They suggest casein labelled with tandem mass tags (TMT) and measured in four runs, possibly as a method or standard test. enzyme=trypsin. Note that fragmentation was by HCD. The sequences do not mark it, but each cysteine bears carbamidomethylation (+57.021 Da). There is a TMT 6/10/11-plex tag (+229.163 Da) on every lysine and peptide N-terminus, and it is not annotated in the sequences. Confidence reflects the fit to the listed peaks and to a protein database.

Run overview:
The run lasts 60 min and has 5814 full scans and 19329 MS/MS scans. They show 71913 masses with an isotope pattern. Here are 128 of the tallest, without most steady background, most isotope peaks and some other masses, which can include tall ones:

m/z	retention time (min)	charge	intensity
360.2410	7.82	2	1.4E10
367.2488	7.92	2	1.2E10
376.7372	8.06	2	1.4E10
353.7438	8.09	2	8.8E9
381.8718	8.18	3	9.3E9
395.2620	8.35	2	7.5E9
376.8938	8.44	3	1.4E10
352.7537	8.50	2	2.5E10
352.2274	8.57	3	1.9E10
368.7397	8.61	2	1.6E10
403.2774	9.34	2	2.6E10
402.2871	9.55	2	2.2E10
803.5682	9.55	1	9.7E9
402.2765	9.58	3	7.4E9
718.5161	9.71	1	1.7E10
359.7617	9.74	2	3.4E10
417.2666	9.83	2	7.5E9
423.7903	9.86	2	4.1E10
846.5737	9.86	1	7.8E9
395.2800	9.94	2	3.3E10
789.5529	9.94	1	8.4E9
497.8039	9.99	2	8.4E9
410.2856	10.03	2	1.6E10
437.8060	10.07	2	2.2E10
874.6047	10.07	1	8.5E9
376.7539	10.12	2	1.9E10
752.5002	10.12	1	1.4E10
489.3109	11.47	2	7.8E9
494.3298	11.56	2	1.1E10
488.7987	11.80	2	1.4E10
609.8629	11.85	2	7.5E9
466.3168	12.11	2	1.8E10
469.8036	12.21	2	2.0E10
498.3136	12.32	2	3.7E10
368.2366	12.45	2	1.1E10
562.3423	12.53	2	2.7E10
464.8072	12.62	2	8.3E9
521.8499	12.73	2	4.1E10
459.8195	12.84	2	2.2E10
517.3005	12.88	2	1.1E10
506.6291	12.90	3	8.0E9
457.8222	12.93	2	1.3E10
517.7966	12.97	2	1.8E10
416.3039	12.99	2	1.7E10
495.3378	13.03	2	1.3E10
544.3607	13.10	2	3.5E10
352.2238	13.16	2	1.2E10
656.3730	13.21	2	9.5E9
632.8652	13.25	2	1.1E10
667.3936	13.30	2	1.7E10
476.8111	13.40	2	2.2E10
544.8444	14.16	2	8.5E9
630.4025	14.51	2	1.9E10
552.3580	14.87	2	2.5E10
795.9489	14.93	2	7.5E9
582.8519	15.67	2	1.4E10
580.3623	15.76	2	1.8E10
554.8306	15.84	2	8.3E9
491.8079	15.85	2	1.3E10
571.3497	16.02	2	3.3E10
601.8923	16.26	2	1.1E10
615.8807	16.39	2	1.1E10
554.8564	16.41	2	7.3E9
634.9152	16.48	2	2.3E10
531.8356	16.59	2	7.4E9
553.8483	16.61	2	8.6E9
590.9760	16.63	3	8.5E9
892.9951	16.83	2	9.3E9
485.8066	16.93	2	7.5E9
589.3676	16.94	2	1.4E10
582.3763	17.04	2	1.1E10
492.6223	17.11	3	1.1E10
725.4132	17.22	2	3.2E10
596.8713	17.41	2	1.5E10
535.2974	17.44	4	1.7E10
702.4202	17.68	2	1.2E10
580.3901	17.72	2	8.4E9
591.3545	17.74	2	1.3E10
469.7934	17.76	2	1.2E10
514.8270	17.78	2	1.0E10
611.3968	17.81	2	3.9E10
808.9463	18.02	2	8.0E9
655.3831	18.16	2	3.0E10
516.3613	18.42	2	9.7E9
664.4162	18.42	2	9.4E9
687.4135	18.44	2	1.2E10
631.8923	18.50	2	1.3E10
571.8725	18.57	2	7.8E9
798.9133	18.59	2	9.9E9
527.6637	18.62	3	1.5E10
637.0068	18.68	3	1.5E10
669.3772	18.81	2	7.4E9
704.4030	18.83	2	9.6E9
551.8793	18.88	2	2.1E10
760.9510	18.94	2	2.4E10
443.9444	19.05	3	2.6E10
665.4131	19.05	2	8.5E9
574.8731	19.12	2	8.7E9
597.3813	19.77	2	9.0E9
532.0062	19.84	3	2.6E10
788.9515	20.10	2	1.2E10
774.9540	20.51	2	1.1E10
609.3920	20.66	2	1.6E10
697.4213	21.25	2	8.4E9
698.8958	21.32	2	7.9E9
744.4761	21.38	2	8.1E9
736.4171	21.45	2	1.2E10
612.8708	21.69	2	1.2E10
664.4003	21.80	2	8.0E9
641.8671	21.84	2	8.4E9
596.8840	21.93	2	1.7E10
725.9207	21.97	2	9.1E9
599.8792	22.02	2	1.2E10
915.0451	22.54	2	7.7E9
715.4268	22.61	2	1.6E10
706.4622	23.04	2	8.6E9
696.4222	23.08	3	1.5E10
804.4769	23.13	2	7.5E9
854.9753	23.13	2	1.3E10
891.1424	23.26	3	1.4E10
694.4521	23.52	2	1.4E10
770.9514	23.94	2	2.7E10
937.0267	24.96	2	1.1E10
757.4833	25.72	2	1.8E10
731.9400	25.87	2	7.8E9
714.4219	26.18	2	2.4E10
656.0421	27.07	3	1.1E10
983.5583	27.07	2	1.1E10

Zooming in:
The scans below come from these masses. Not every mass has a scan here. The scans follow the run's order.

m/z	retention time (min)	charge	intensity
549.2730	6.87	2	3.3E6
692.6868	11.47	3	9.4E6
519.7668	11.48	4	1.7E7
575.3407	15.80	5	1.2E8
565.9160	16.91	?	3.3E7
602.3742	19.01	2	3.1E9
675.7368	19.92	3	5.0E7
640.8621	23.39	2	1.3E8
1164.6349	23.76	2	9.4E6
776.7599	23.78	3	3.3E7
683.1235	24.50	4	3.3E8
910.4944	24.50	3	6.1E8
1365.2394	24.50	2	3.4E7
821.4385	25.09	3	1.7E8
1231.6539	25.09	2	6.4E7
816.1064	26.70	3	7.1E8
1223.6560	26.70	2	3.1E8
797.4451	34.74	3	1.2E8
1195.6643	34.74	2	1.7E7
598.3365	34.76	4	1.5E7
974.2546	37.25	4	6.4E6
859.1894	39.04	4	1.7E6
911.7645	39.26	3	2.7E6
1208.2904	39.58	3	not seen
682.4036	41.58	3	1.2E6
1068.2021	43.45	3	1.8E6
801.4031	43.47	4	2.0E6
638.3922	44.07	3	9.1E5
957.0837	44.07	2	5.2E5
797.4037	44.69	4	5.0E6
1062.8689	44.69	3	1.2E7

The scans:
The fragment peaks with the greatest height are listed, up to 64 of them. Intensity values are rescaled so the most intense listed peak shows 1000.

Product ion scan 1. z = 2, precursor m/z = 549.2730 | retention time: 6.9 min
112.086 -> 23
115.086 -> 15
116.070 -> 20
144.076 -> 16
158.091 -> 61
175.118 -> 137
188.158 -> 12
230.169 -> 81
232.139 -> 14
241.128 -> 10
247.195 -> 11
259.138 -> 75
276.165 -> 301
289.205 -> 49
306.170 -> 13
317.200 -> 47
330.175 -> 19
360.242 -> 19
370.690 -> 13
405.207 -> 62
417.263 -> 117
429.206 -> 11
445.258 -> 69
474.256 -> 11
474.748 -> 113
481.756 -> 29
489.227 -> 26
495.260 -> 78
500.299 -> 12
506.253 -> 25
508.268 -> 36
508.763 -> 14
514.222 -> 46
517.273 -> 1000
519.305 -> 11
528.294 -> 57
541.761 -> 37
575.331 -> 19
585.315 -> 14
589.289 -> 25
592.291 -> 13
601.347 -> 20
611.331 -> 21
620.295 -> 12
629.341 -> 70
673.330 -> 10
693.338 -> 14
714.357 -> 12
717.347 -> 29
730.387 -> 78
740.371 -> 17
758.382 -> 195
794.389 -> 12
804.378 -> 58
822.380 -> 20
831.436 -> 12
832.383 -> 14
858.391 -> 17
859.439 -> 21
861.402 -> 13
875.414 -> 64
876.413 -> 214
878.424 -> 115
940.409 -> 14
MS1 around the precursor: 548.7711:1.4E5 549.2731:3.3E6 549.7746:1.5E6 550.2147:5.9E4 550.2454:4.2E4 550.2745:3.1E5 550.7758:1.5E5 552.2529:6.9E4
Peptide call: SQM(ox)TETR 99%
Peak identities:
175.118 y1
276.165 y2
405.207 y3
506.253 y4
317.200 b1
445.258 b2
592.291 b3
693.338 b4
822.380 b5
158.091 y1-NH3
259.138 y2-NH3
489.227 y4-NH3
589.289 y5-CH4SO
717.347 y6-CH4SO
528.294 b3-CH4SO
629.341 b4-CH4SO
758.382 b5-CH4SO
804.378 b5-H2O
289.205 a1
417.263 a2
794.389 a5
517.273 p-CH4SO++
112.086 imm R-NH3
230.169 whole tag

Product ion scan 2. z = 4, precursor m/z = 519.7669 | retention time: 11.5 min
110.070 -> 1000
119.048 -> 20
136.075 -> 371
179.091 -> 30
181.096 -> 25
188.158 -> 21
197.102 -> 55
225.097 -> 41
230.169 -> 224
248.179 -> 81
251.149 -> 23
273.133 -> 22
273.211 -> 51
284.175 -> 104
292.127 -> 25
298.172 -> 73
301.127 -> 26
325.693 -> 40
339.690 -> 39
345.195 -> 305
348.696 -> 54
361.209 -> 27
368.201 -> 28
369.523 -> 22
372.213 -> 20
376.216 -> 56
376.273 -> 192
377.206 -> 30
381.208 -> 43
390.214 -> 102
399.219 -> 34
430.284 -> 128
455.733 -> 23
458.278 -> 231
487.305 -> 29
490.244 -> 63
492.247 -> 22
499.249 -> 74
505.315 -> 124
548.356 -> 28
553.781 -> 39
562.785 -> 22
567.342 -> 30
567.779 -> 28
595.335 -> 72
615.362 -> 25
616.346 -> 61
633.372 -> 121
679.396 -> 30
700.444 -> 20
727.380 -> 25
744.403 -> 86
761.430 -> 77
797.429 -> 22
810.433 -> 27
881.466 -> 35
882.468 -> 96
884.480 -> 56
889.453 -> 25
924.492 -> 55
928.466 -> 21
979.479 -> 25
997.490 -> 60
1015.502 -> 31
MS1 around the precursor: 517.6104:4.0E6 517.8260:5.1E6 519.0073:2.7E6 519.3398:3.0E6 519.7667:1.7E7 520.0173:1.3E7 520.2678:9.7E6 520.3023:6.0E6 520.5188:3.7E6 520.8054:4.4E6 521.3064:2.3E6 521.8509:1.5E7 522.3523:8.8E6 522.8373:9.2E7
Peptide call: DLHTTMSHYQQEK 99%
Peak identities:
376.273 y1
505.315 y2
633.372 y3
761.430 y4
924.492 y5
345.195 b1
458.278 b2
595.335 b3
298.172 b3++
348.696 b4++
797.429 b5
399.219 b5++
928.466 b6
1015.502 b7
487.305 y2-H2O
615.362 y3-H2O
616.346 y3-NH3
744.403 y4-NH3
372.213 y4-H2O++
339.690 b4-H2O++
390.214 b5-H2O++
455.733 b6-H2O++
997.490 b7-H2O
499.249 b7-H2O++
567.779 b8-H2O++
430.284 a2
567.342 a3
197.102 int SH-CO
225.097 int SH
251.149 int LH
273.133 int HY-CO
292.127 int YQ
301.127 int HY
110.070 imm H
136.075 imm Y
230.169 whole tag

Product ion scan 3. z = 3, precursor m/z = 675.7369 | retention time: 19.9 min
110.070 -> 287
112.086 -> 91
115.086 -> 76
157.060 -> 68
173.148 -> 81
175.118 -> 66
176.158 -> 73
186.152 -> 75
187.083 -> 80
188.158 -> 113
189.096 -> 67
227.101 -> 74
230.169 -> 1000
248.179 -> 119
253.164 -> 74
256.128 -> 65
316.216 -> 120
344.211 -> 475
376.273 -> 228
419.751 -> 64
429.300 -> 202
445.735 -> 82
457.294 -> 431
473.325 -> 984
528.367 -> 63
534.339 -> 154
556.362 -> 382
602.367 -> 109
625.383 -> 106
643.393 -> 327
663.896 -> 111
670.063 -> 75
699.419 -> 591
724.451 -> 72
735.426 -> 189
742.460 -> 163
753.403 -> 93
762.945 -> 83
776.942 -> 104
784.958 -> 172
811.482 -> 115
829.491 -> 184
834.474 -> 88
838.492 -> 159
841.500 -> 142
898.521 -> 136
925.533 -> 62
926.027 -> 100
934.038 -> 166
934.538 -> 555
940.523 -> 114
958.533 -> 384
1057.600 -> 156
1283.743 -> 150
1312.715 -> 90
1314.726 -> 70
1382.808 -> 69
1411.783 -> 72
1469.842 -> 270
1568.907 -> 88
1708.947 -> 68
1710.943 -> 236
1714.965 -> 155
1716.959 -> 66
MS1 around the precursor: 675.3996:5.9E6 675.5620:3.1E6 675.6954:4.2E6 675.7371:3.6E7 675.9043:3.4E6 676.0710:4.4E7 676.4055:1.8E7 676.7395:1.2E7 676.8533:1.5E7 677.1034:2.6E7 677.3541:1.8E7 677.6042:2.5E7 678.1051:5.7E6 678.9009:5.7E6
Peptide call: NLVSVSEVLRPEPK 99%
Peak identities:
376.273 y1
473.325 y2
602.367 y3
699.419 y4
534.339 y7++
1283.743 y9
1382.808 y10
1469.842 y11
735.426 y11++
1568.907 y12
784.958 y12++
841.500 y13++
344.211 b1
457.294 b2
556.362 b3
643.393 b4
742.460 b5
829.491 b6
958.533 b7
1057.600 b8
663.896 b10++
776.942 b12++
838.492 y5-NH3
419.751 y5-NH3++
625.383 b4-H2O
724.451 b5-H2O
811.482 b6-H2O
940.523 b7-H2O
316.216 a1
429.300 a2
528.367 a3
670.063 p-NH3+++
227.101 int PE
112.086 imm R-NH3
230.169 whole tag

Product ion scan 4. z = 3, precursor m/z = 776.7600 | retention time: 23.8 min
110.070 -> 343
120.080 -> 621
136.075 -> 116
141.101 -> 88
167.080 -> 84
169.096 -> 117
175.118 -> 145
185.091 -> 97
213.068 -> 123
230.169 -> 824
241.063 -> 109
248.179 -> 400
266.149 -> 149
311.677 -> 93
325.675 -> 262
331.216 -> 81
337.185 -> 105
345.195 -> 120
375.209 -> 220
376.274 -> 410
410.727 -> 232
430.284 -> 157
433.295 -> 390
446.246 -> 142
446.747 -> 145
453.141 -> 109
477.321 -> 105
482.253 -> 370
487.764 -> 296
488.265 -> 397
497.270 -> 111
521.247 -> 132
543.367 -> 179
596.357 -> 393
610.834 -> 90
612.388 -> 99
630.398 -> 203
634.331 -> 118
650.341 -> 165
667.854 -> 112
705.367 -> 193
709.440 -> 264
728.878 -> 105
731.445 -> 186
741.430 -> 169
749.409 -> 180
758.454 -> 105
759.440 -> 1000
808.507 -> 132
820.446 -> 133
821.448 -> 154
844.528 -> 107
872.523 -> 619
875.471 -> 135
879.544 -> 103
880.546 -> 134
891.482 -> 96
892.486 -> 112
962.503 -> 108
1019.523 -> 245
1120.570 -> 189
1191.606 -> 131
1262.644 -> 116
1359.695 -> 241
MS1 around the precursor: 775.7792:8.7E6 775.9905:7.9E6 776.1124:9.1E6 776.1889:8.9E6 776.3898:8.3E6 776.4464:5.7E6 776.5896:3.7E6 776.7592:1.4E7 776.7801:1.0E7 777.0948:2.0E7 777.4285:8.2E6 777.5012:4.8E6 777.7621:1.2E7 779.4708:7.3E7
Peptide call: TVLSELPPAATGSGLAISVCR 99%
Peak identities:
175.118 y1
521.247 y4
634.331 y5
705.367 y6
875.471 y8
962.503 y9
1019.523 y10
1120.570 y11
1191.606 y12
1262.644 y13
1359.695 y14
728.878 y15++
331.216 b1
430.284 b2
543.367 b3
630.398 b4
759.440 b5
872.523 b6
612.388 b4-H2O
741.430 b5-H2O
731.445 a5
844.528 a6
266.149 int PPA
337.185 int PPAA
230.169 whole tag

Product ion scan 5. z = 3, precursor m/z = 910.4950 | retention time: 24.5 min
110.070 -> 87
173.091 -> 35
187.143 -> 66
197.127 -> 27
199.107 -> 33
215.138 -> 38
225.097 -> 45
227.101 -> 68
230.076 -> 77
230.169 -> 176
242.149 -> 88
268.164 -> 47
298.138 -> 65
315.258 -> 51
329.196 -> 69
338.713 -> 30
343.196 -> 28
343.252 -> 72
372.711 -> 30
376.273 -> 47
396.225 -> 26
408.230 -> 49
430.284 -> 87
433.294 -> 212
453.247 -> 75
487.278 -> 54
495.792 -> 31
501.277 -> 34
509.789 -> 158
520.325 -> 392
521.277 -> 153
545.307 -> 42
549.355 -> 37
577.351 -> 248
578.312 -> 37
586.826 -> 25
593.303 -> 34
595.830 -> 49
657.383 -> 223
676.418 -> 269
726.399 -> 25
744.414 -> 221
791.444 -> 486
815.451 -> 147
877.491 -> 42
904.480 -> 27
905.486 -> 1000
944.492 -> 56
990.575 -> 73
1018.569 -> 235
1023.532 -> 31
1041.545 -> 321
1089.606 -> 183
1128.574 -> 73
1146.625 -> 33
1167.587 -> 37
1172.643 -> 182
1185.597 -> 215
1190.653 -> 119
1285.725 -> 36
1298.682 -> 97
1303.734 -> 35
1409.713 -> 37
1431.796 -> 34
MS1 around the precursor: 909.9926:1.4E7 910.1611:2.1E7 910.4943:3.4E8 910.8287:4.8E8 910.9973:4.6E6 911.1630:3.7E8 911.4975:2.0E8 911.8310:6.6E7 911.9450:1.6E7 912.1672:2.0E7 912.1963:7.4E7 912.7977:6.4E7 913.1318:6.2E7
Peptide call: ISFVDNIATLQLGSPEASHSGK 99%
Peak identities:
376.273 y1
433.294 y2
520.325 y3
657.383 y4
329.196 y4++
744.414 y5
372.711 y5++
815.451 y6
408.230 y6++
944.492 y7
1041.545 y8
521.277 y8++
1128.574 y9
1185.597 y10
593.303 y10++
1298.682 y11
343.252 b1
430.284 b2
577.351 b3
676.418 b4
791.444 b5
905.486 b6
1018.569 b7
1089.606 b8
1190.653 b9
1303.734 b10
1431.796 b11
726.399 y5-H2O
1023.532 y8-H2O
1167.587 y10-H2O
1409.713 y12-NH3
1172.643 b9-H2O
1285.725 b10-H2O
315.258 a1
549.355 a3
877.491 a6
990.575 a7
173.091 int AT
187.143 int TL-CO
197.127 int TL-H2O
199.107 int PE-CO
215.138 int TL
225.097 int SH
227.101 int PE
230.076 int DN
242.149 int LQ
298.138 int PEA
343.196 int TLQ
110.070 imm H
230.169 whole tag

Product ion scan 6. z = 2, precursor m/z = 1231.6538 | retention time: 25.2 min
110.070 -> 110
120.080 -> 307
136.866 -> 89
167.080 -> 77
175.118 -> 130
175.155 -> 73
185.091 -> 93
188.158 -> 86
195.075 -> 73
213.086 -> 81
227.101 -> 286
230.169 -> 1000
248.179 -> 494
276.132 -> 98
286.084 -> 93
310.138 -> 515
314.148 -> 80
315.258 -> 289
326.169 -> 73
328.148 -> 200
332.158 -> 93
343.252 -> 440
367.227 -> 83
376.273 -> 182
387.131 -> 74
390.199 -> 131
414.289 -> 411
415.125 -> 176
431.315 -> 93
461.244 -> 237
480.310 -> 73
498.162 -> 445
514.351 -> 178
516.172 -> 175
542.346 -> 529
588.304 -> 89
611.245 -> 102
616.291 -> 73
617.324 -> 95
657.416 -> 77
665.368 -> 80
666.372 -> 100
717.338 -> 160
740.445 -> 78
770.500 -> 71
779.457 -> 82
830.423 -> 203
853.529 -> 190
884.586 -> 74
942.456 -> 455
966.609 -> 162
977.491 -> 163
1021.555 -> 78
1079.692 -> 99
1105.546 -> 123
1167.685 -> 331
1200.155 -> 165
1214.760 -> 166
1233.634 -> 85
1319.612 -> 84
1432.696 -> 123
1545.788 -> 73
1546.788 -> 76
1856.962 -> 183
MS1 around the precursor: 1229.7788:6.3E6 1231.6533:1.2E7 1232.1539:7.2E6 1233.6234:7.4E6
Peptide call: IAQPTLLLYVDAGPETM(ox)TQR 90%
Peak identities:
175.118 y1
343.252 b1
414.289 b2
542.346 b3
740.445 b5
853.529 b6
966.609 b7
1079.692 b8
588.304 y5-CH4SO
942.456 y9-CH4SO
1319.612 y12-CH4SO
1432.696 y13-CH4SO
1545.788 y14-CH4SO
1856.962 y17-CH4SO
315.258 a1
514.351 a3
310.138 int PET-H2O
328.148 int PET
230.169 whole tag
1546.788 y14-CH4SO iso1

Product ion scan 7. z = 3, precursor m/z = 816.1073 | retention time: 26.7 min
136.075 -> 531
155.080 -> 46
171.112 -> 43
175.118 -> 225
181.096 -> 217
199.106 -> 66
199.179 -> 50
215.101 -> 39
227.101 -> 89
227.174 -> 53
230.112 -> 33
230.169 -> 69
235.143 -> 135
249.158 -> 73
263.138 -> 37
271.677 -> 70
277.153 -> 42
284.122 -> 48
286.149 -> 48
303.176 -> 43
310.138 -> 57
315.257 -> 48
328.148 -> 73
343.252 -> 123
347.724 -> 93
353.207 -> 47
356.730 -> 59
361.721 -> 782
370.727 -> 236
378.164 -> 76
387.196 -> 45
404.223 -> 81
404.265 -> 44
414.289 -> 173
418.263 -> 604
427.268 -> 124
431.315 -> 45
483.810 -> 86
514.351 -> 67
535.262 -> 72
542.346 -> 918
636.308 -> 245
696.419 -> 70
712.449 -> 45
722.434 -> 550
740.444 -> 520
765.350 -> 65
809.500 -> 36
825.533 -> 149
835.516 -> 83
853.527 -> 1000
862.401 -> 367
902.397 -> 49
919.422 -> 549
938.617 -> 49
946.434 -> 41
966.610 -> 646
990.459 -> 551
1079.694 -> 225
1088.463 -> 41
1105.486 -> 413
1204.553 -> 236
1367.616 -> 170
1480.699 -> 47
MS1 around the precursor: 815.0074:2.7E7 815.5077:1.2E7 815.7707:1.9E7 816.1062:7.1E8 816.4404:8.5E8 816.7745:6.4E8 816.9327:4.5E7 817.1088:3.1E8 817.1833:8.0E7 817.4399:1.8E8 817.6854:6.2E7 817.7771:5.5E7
Compared with scan 6, this peptide measures about 15.99 Da lighter. The peaks in common include scan 6's b1, b2, b3, b5, b6, b7, b8 and y1.
Peptide call: IAQPTLLLYVDAGPETMTQR 99%
Peak identities:
175.118 y1
303.176 y2
404.223 y3
535.262 y4
636.308 y5
765.350 y6
862.401 y7
919.422 y8
990.459 y9
1105.486 y10
1204.553 y11
1367.616 y12
1480.699 y13
343.252 b1
414.289 b2
542.346 b3
740.444 b5
853.527 b6
966.610 b7
1079.694 b8
286.149 y2-NH3
387.196 y3-NH3
902.397 y8-NH3
1088.463 y10-NH3
722.434 b5-H2O
835.516 b6-H2O
315.257 a1
514.351 a3
712.449 a5
825.533 a6
938.617 a7
155.080 int GP
171.112 int PT-CO
181.096 int PT-H2O
199.106 int PT
199.179 int LL-CO
215.101 int VD
227.101 int PE
227.174 int LL
230.112 int TQ
235.143 int YV-CO
249.158 int LY-CO
263.138 int YV
277.153 int LY
284.122 int GPE
310.138 int PET-H2O
328.148 int PET
378.164 int YVD
136.075 imm Y
230.169 whole tag

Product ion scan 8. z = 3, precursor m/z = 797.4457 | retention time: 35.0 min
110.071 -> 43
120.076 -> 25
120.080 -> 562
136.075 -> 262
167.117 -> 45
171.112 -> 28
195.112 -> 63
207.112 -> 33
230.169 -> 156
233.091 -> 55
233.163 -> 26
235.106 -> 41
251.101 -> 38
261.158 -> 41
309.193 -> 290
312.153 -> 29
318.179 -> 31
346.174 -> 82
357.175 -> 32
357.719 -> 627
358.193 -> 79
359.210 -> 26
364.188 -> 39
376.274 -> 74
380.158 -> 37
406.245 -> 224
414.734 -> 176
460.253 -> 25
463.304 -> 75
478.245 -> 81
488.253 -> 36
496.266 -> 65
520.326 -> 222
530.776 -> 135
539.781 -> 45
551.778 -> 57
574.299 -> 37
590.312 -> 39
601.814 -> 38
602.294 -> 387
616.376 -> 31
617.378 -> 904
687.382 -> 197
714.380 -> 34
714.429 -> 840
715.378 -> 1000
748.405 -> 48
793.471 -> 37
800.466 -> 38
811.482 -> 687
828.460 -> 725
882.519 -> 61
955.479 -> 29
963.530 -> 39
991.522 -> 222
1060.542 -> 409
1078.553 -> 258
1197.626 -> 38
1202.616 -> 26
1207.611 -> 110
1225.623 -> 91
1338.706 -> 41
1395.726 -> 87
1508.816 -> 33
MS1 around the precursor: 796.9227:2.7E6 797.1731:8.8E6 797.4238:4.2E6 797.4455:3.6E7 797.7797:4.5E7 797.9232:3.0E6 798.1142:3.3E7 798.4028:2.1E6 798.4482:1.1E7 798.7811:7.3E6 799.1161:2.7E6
Peptide call: EENIIYSFLGLAPPPGSK 99%
Peak identities:
376.274 y1
463.304 y2
520.326 y3
617.378 y4
309.193 y4++
714.429 y5
357.719 y5++
811.482 y6
406.245 y6++
882.519 y7
359.210 b1
488.253 b2
602.294 b3
715.378 b4
828.460 b5
991.522 b6
1078.553 b7
1225.623 b8
1338.706 b9
1395.726 b10
1508.816 b11
793.471 y6-H2O
1060.542 b7-H2O
1207.611 b8-H2O
460.253 a2
574.299 a3
687.382 a4
800.466 a5
963.530 a6
1197.626 a8
167.117 int PP-CO
171.112 int LG
195.112 int PP
207.112 int SF-CO
233.091 int YS-H2O
233.163 int FL-CO
235.106 int SF
251.101 int YS
261.158 int FL
318.179 int FLG
357.175 int ENI
120.080 imm F
136.075 imm Y
230.169 whole tag

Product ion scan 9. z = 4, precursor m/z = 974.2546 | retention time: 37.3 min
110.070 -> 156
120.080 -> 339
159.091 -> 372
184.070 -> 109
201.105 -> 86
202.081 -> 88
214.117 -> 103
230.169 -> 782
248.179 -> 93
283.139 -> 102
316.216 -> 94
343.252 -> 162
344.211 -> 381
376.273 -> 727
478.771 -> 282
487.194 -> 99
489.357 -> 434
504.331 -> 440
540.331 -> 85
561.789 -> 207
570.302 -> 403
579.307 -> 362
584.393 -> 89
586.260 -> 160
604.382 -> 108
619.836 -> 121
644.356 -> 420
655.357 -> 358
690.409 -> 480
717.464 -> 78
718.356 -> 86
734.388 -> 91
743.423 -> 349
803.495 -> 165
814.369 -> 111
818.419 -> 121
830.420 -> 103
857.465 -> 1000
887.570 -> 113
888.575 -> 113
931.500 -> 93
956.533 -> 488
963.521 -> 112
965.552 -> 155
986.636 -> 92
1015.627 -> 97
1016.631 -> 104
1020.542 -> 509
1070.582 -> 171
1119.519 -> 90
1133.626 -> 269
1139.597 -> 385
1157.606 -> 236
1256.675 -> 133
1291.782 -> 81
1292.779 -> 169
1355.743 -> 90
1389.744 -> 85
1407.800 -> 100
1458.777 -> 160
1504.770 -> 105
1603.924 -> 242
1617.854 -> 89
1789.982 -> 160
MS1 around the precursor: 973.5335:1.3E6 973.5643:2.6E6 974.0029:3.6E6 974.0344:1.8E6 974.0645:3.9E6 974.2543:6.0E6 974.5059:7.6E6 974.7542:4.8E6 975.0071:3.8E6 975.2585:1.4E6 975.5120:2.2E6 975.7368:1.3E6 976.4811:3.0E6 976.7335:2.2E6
Peptide call: IWDVNVNSVVSTFPMGSNVLDQQLGCLWQK selected as M+1 98%
Peak identities:
376.273 y1
504.331 y2
690.409 y3
803.495 y4
963.521 y5
1020.542 y6
1133.626 y7
1389.744 y9
1504.770 y10
1617.854 y11
343.252 b1
644.356 b3
743.423 b4
857.465 b5
956.533 b6
1070.582 b7
1157.606 b8
1256.675 b9
1355.743 b10
1139.597 b8-H2O
184.070 int NS-H2O
202.081 int NS
214.117 int VN
487.194 int PMGSN
586.260 int PMGSNV
120.080 imm F
159.091 imm W
230.169 whole tag

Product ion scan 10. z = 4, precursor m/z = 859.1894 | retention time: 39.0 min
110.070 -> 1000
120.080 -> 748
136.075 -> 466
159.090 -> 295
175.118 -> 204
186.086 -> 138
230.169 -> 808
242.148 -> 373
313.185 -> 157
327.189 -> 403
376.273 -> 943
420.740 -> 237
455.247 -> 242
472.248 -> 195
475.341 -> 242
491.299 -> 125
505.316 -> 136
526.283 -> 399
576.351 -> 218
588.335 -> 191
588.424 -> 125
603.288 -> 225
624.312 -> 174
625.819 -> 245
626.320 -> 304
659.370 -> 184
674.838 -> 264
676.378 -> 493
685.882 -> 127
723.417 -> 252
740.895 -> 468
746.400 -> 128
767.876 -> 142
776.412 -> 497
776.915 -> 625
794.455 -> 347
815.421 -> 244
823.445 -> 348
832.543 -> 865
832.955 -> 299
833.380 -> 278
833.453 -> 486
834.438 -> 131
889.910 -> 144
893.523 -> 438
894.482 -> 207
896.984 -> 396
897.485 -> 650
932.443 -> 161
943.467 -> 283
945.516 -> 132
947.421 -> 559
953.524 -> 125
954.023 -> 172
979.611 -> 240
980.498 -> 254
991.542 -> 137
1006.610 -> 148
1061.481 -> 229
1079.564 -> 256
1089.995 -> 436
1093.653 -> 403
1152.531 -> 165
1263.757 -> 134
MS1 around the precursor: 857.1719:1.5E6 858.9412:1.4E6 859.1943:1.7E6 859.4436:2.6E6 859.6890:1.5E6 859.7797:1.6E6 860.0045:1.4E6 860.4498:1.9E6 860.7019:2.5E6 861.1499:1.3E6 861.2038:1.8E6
Peptide call: LRPEDMFETWEDDLNGIHIVAFAEK 99%
Peak identities:
376.273 y1
505.316 y2
576.351 y3
723.417 y4
794.455 y5
893.523 y6
1006.610 y7
420.740 b5++
624.312 b8++
674.838 b9++
767.876 b10++
889.910 b12++
947.421 b13++
823.445 b5-NH3
110.070 imm H
120.080 imm F
159.090 imm W
230.169 whole tag
Likely interfering peptide: MNLASSFVNGFVNAAFGQDK (3+, m/z 859.11): y2 491.299, b3 588.335, b4 659.370, y4 676.378, b5 746.400, y6 894.482, b7 980.498, b8 1079.564

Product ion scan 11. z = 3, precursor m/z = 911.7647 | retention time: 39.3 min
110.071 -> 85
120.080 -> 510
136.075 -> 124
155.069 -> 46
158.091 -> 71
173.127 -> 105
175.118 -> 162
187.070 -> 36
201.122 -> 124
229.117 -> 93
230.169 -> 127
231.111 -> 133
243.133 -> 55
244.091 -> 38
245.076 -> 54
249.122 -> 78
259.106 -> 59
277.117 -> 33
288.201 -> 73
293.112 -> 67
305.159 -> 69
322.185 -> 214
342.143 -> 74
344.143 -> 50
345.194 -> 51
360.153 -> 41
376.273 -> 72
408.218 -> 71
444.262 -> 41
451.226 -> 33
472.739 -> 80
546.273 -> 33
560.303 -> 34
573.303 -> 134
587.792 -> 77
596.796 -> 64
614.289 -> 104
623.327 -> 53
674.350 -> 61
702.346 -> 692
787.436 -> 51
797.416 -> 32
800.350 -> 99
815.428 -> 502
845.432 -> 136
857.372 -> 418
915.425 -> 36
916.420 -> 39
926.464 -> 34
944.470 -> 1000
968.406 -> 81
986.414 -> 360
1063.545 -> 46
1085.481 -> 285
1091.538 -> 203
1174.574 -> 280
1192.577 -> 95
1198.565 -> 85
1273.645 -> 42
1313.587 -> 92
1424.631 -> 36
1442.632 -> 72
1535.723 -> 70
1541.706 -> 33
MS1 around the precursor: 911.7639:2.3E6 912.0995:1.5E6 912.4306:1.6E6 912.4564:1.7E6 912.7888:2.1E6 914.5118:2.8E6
Peptide call: DVEELEFTVEDLVEGGEYEFR 99%
Peak identities:
175.118 y1
322.185 y2
451.226 y3
614.289 y4
800.350 y6
857.372 y7
986.414 y8
1085.481 y9
1198.565 y10
1313.587 y11
1442.632 y12
1541.706 y13
345.194 b1
444.262 b2
573.303 b3
702.346 b4
815.428 b5
944.470 b6
1091.538 b7
1192.577 b8
1535.723 b11
158.091 y1-NH3
305.159 y2-NH3
968.406 y8-H2O
1424.631 y12-H2O
797.416 b5-H2O
926.464 b6-H2O
1174.574 b8-H2O
1273.645 b9-H2O
674.350 a4
787.436 a5
1063.545 a7
173.127 int TV-CO
187.070 int EG
201.122 int TV
229.117 int VE
231.111 int FT-H2O
243.133 int EL
244.091 int EGG
245.076 int ED
249.122 int FT
259.106 int EF-H2O
277.117 int EF
293.112 int EY
344.143 int VED
120.080 imm F
136.075 imm Y
230.169 whole tag

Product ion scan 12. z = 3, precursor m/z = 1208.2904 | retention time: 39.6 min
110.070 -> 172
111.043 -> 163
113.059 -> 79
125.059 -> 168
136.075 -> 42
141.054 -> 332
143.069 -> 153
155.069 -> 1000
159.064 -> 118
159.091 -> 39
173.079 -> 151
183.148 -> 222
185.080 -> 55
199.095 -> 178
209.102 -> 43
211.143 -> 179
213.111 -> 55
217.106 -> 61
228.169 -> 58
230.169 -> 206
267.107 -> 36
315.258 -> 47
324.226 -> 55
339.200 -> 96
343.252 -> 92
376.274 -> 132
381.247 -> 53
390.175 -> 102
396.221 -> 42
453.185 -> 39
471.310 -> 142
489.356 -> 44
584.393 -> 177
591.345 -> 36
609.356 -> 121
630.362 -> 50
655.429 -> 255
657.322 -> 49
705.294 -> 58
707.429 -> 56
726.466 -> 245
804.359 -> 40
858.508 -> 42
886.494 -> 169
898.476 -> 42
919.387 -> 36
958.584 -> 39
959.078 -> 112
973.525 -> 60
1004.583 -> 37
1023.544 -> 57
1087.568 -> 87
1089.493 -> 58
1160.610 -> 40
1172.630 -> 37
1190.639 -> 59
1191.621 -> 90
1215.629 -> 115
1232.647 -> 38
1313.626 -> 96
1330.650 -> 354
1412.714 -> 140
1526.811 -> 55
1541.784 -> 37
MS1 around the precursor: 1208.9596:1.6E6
Peptide call: LQIAACSNQDPLQGTTGLIPLLGIDVWEHAY 99%
Peak identities:
390.175 y3
705.294 y5
804.359 y6
919.387 y7
1089.493 y9
1412.714 y12
343.252 b1
471.310 b2
584.393 b3
655.429 b4
726.466 b5
886.494 b6
973.525 b7
1087.568 b8
1215.629 b9
1330.650 b10
1313.626 b10-NH3
315.258 a1
324.226 int LIP
339.200 int PLQ
381.247 int GLIP
396.221 int PLQG
453.185 int WEH
609.356 int PLLGID
110.070 imm H
136.075 imm Y
159.091 imm W
230.169 whole tag

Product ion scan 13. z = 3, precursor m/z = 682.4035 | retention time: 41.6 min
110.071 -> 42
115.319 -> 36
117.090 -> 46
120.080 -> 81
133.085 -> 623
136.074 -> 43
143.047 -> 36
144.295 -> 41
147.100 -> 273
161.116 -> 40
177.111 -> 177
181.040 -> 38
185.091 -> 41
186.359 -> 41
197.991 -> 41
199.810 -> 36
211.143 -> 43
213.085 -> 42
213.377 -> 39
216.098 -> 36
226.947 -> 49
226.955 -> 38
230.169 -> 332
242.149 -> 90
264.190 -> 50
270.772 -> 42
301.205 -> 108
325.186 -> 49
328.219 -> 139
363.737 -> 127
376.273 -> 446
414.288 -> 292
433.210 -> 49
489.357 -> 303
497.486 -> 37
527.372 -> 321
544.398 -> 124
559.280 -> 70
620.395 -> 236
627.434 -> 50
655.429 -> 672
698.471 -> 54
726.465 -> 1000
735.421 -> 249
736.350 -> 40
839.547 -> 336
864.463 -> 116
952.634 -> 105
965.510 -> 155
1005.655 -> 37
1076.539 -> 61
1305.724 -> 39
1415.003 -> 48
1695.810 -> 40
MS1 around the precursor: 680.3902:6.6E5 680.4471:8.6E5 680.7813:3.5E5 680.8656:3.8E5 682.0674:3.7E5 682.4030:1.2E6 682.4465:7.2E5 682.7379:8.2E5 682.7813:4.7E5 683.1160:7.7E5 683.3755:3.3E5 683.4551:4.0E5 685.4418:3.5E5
Peptide call: ALLQAILQTEDMLK 99%
Peak identities:
376.273 y1
489.357 y2
620.395 y3
735.421 y4
864.463 y5
965.510 y6
301.205 b1
414.288 b2
527.372 b3
655.429 b4
726.465 b5
839.547 b6
952.634 b7
1076.539 y7-NH3
627.434 a4
698.471 a5
242.149 int LQ
230.169 whole tag

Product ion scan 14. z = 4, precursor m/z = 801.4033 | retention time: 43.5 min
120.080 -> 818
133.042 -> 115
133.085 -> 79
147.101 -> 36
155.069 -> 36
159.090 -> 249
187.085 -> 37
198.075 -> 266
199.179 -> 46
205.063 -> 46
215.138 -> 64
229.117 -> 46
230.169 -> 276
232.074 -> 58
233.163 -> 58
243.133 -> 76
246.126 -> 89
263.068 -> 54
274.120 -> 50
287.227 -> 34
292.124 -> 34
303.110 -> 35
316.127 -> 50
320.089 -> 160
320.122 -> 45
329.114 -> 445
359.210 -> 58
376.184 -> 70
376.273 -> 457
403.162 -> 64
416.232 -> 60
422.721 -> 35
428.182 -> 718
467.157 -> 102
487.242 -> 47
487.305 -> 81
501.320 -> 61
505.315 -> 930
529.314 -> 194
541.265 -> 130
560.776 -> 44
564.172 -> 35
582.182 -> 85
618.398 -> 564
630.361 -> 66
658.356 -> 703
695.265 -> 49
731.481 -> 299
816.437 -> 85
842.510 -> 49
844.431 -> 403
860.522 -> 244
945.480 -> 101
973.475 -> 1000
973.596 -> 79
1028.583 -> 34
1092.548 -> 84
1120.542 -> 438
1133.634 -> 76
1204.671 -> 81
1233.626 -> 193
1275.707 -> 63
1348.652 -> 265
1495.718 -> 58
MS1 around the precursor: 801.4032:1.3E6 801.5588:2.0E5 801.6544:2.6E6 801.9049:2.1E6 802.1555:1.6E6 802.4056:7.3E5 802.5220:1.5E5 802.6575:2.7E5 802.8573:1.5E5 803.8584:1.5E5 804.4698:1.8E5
Peptide call: EGIEWEFIDFGM(ox)DLAACIELIEK 99%
Peak identities:
376.273 y1
505.315 y2
618.398 y3
731.481 y4
860.522 y5
973.596 y6
487.305 y6++
1133.634 y7
1204.671 y8
1275.707 y9
359.210 b1
416.232 b2
529.314 b3
658.356 b4
844.431 b5
973.475 b6
1120.542 b7
1233.626 b8
1348.652 b9
1495.718 b10
842.510 y5-H2O
501.320 a3
630.361 a4
816.437 a5
945.480 a6
1092.548 a7
205.063 int GM(ox)
215.138 int IE-CO
229.117 int ID
232.074 int AC
243.133 int IE
246.126 int CI-CO
263.068 int M(ox)D
274.120 int CI
303.110 int AAC
316.127 int EW
320.089 int GM(ox)D
320.122 int DFG
376.184 int FID
403.162 int CIE
467.157 int DFGM(ox)
120.080 imm F
133.042 imm C(cam)
159.090 imm W
230.169 whole tag

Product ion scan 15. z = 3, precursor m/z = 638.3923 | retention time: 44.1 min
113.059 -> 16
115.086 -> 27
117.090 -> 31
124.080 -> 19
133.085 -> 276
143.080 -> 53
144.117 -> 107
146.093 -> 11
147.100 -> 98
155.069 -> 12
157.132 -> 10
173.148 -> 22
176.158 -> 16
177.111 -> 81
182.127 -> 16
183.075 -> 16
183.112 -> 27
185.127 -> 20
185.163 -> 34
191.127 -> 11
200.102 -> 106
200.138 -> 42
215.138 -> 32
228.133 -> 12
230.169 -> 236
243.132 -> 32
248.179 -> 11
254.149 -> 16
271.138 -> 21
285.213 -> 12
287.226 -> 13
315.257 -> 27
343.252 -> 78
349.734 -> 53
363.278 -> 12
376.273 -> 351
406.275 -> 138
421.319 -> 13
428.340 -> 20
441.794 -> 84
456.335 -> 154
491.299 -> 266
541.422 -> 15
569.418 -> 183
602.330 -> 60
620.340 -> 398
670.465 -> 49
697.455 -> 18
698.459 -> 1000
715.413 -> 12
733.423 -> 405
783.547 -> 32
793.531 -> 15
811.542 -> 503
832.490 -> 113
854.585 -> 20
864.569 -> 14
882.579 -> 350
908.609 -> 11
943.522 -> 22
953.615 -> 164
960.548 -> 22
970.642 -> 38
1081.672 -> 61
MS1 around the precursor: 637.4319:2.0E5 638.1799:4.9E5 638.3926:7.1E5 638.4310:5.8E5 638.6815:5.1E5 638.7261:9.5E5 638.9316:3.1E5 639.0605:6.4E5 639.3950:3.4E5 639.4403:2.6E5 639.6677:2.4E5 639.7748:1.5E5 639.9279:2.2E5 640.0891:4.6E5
Peptide call: LILELAAQVLEDK 99%
Peak identities:
376.273 y1
491.299 y2
620.340 y3
733.423 y4
832.490 y5
960.548 y6
343.252 b1
456.335 b2
569.418 b3
698.459 b4
811.542 b5
882.579 b6
953.615 b7
1081.672 b8
602.330 y3-H2O
715.413 y4-H2O
943.522 y6-NH3
793.531 b5-H2O
864.569 b6-H2O
315.257 a1
428.340 a2
541.422 a3
670.465 a4
783.547 a5
854.585 a6
115.086 int AA-CO
143.080 int AA
157.132 int LA-CO
185.127 int LA
200.102 int AQ
200.138 int QV-CO
215.138 int LE-CO
228.133 int QV
243.132 int LE
271.138 int AAQ
230.169 whole tag

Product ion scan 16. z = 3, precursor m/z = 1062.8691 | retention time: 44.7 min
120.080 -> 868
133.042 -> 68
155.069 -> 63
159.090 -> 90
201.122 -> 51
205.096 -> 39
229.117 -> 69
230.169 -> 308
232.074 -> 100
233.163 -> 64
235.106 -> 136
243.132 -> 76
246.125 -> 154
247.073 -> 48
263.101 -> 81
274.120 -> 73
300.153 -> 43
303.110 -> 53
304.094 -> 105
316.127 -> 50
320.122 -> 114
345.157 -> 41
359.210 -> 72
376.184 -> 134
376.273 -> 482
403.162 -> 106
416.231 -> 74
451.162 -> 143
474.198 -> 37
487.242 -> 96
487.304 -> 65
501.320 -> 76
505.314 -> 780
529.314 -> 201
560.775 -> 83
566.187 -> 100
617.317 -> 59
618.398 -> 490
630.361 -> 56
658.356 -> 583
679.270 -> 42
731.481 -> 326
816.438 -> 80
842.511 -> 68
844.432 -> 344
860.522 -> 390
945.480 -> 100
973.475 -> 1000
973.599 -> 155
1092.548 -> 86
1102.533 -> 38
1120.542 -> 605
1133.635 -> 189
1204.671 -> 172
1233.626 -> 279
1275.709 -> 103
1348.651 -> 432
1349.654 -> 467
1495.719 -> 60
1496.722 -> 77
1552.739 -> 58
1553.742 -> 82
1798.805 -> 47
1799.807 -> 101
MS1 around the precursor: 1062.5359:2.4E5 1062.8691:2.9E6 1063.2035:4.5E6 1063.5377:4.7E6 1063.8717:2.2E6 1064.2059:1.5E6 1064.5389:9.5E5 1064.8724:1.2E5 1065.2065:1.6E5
Relative to scan 14, this peptide measures about 16.00 Da lighter. Shared peaks include that scan's y3, y4, y5, y6, y6++, y7, y8 and y9.
Peptide call: EGIEWEFIDFGMDLAACIELIEK 99%
Peak identities:
376.273 y1
505.314 y2
618.398 y3
731.481 y4
860.522 y5
973.599 y6
487.304 y6++
1133.635 y7
1204.671 y8
1275.709 y9
359.210 b1
416.231 b2
529.314 b3
658.356 b4
844.432 b5
973.475 b6
1120.542 b7
1233.626 b8
1348.651 b9
1495.719 b10
1552.739 b11
1798.805 b13
842.511 y5-H2O
1102.533 b7-H2O
501.320 a3
630.361 a4
816.438 a5
945.480 a6
1092.548 a7
201.122 int ID-CO
205.096 int FG
229.117 int ID
232.074 int AC
235.106 int DF-CO
243.132 int IE
246.125 int CI-CO
247.073 int MD
263.101 int DF
274.120 int CI
300.153 int GIE
303.110 int AAC
304.094 int GMD
316.127 int EW
320.122 int DFG
345.157 int ACI
376.184 int FID
403.162 int CIE
451.162 int DFGM
474.198 int ACIE
120.080 imm F
133.042 imm C(cam)
159.090 imm W
230.169 whole tag
1349.654 b9 iso1
1496.722 b10 iso1
1553.742 b11 iso1

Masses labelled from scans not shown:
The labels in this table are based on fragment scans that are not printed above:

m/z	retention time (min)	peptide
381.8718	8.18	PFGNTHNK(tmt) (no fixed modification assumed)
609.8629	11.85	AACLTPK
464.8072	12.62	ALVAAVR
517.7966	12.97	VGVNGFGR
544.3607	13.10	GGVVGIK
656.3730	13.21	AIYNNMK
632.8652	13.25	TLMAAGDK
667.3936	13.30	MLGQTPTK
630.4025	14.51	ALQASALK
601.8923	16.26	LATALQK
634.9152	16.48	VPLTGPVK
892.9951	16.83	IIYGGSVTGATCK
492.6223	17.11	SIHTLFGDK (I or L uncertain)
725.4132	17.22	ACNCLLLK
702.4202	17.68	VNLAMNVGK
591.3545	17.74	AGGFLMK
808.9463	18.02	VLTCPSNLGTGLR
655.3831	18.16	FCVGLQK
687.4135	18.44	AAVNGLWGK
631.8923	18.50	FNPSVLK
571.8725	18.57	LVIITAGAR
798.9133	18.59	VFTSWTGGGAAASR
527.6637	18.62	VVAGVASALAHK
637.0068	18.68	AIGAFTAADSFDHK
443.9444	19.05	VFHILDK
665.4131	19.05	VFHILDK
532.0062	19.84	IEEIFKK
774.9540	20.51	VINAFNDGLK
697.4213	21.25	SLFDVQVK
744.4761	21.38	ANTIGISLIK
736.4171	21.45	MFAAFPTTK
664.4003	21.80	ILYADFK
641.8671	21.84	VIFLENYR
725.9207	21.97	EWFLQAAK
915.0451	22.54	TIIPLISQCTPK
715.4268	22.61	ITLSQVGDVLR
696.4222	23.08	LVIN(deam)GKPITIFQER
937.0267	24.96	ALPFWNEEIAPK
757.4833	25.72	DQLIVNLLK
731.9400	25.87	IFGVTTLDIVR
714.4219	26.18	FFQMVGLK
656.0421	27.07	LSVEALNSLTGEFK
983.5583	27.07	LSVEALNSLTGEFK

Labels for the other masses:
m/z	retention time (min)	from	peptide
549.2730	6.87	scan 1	SQM(ox)TETR
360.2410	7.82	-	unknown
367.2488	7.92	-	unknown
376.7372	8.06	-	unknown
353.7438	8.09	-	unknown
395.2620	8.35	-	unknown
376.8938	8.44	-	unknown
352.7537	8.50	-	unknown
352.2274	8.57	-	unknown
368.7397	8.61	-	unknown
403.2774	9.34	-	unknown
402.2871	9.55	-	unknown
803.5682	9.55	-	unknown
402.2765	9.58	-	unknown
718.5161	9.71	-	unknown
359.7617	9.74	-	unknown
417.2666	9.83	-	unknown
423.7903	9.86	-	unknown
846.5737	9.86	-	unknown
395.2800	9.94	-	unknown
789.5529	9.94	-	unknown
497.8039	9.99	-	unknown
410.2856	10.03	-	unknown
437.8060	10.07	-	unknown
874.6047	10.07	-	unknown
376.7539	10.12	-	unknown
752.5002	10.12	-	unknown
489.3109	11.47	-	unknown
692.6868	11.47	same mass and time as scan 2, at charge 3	DLHTTMSHYQQEK
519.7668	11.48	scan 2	DLHTTMSHYQQEK
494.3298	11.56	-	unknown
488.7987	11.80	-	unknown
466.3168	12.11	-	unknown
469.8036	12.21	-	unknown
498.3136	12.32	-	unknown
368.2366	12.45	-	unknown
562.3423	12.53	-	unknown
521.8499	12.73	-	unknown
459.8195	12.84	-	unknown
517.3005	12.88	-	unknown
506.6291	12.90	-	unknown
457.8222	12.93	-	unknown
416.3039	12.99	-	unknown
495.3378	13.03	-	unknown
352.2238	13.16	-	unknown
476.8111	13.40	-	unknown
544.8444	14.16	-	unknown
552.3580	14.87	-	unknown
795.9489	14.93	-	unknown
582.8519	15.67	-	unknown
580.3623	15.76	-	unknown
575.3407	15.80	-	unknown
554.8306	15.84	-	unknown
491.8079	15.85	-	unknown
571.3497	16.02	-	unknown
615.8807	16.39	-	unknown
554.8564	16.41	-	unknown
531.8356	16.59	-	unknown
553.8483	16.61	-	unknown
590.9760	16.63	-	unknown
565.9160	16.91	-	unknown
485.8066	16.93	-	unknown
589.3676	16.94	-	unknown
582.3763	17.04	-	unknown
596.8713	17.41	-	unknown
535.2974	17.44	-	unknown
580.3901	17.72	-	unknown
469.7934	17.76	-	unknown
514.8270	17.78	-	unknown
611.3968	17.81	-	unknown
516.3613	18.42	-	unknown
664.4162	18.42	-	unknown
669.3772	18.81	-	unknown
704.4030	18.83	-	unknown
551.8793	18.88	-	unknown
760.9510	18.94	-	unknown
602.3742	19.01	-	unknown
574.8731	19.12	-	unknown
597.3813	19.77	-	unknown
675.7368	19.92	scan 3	NLVSVSEVLRPEPK
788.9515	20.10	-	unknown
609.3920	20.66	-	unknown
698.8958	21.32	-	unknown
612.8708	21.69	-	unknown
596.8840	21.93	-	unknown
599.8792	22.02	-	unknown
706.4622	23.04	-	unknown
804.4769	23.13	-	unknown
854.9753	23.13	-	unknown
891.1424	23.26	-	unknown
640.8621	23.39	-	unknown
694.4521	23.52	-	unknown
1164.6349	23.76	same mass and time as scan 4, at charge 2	TVLSELPPAATGSGLAISVCR
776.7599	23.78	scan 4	TVLSELPPAATGSGLAISVCR
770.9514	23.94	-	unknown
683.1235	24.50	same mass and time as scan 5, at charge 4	ISFVDNIATLQLGSPEASHSGK
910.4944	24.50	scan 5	ISFVDNIATLQLGSPEASHSGK
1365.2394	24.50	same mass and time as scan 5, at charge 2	ISFVDNIATLQLGSPEASHSGK
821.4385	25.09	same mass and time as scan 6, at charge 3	IAQPTLLLYVDAGPETM(ox)TQR
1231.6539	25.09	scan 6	IAQPTLLLYVDAGPETM(ox)TQR
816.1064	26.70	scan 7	IAQPTLLLYVDAGPETMTQR
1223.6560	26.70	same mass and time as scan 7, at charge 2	IAQPTLLLYVDAGPETMTQR
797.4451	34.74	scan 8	EENIIYSFLGLAPPPGSK
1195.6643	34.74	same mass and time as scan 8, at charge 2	EENIIYSFLGLAPPPGSK
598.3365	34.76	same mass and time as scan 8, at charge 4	EENIIYSFLGLAPPPGSK
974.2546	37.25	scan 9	IWDVNVNSVVSTFPMGSNVLDQQLGCLWQK selected as M+1
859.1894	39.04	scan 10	LRPEDMFETWEDDLNGIHIVAFAEK
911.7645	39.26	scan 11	DVEELEFTVEDLVEGGEYEFR
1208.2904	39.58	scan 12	LQIAACSNQDPLQGTTGLIPLLGIDVWEHAY
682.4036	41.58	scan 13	ALLQAILQTEDMLK
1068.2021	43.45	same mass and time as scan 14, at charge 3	EGIEWEFIDFGM(ox)DLAACIELIEK
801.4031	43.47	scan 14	EGIEWEFIDFGM(ox)DLAACIELIEK
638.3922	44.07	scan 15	LILELAAQVLEDK
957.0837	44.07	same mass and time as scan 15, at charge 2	LILELAAQVLEDK
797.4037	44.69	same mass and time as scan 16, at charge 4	EGIEWEFIDFGMDLAACIELIEK
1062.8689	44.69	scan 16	EGIEWEFIDFGMDLAACIELIEK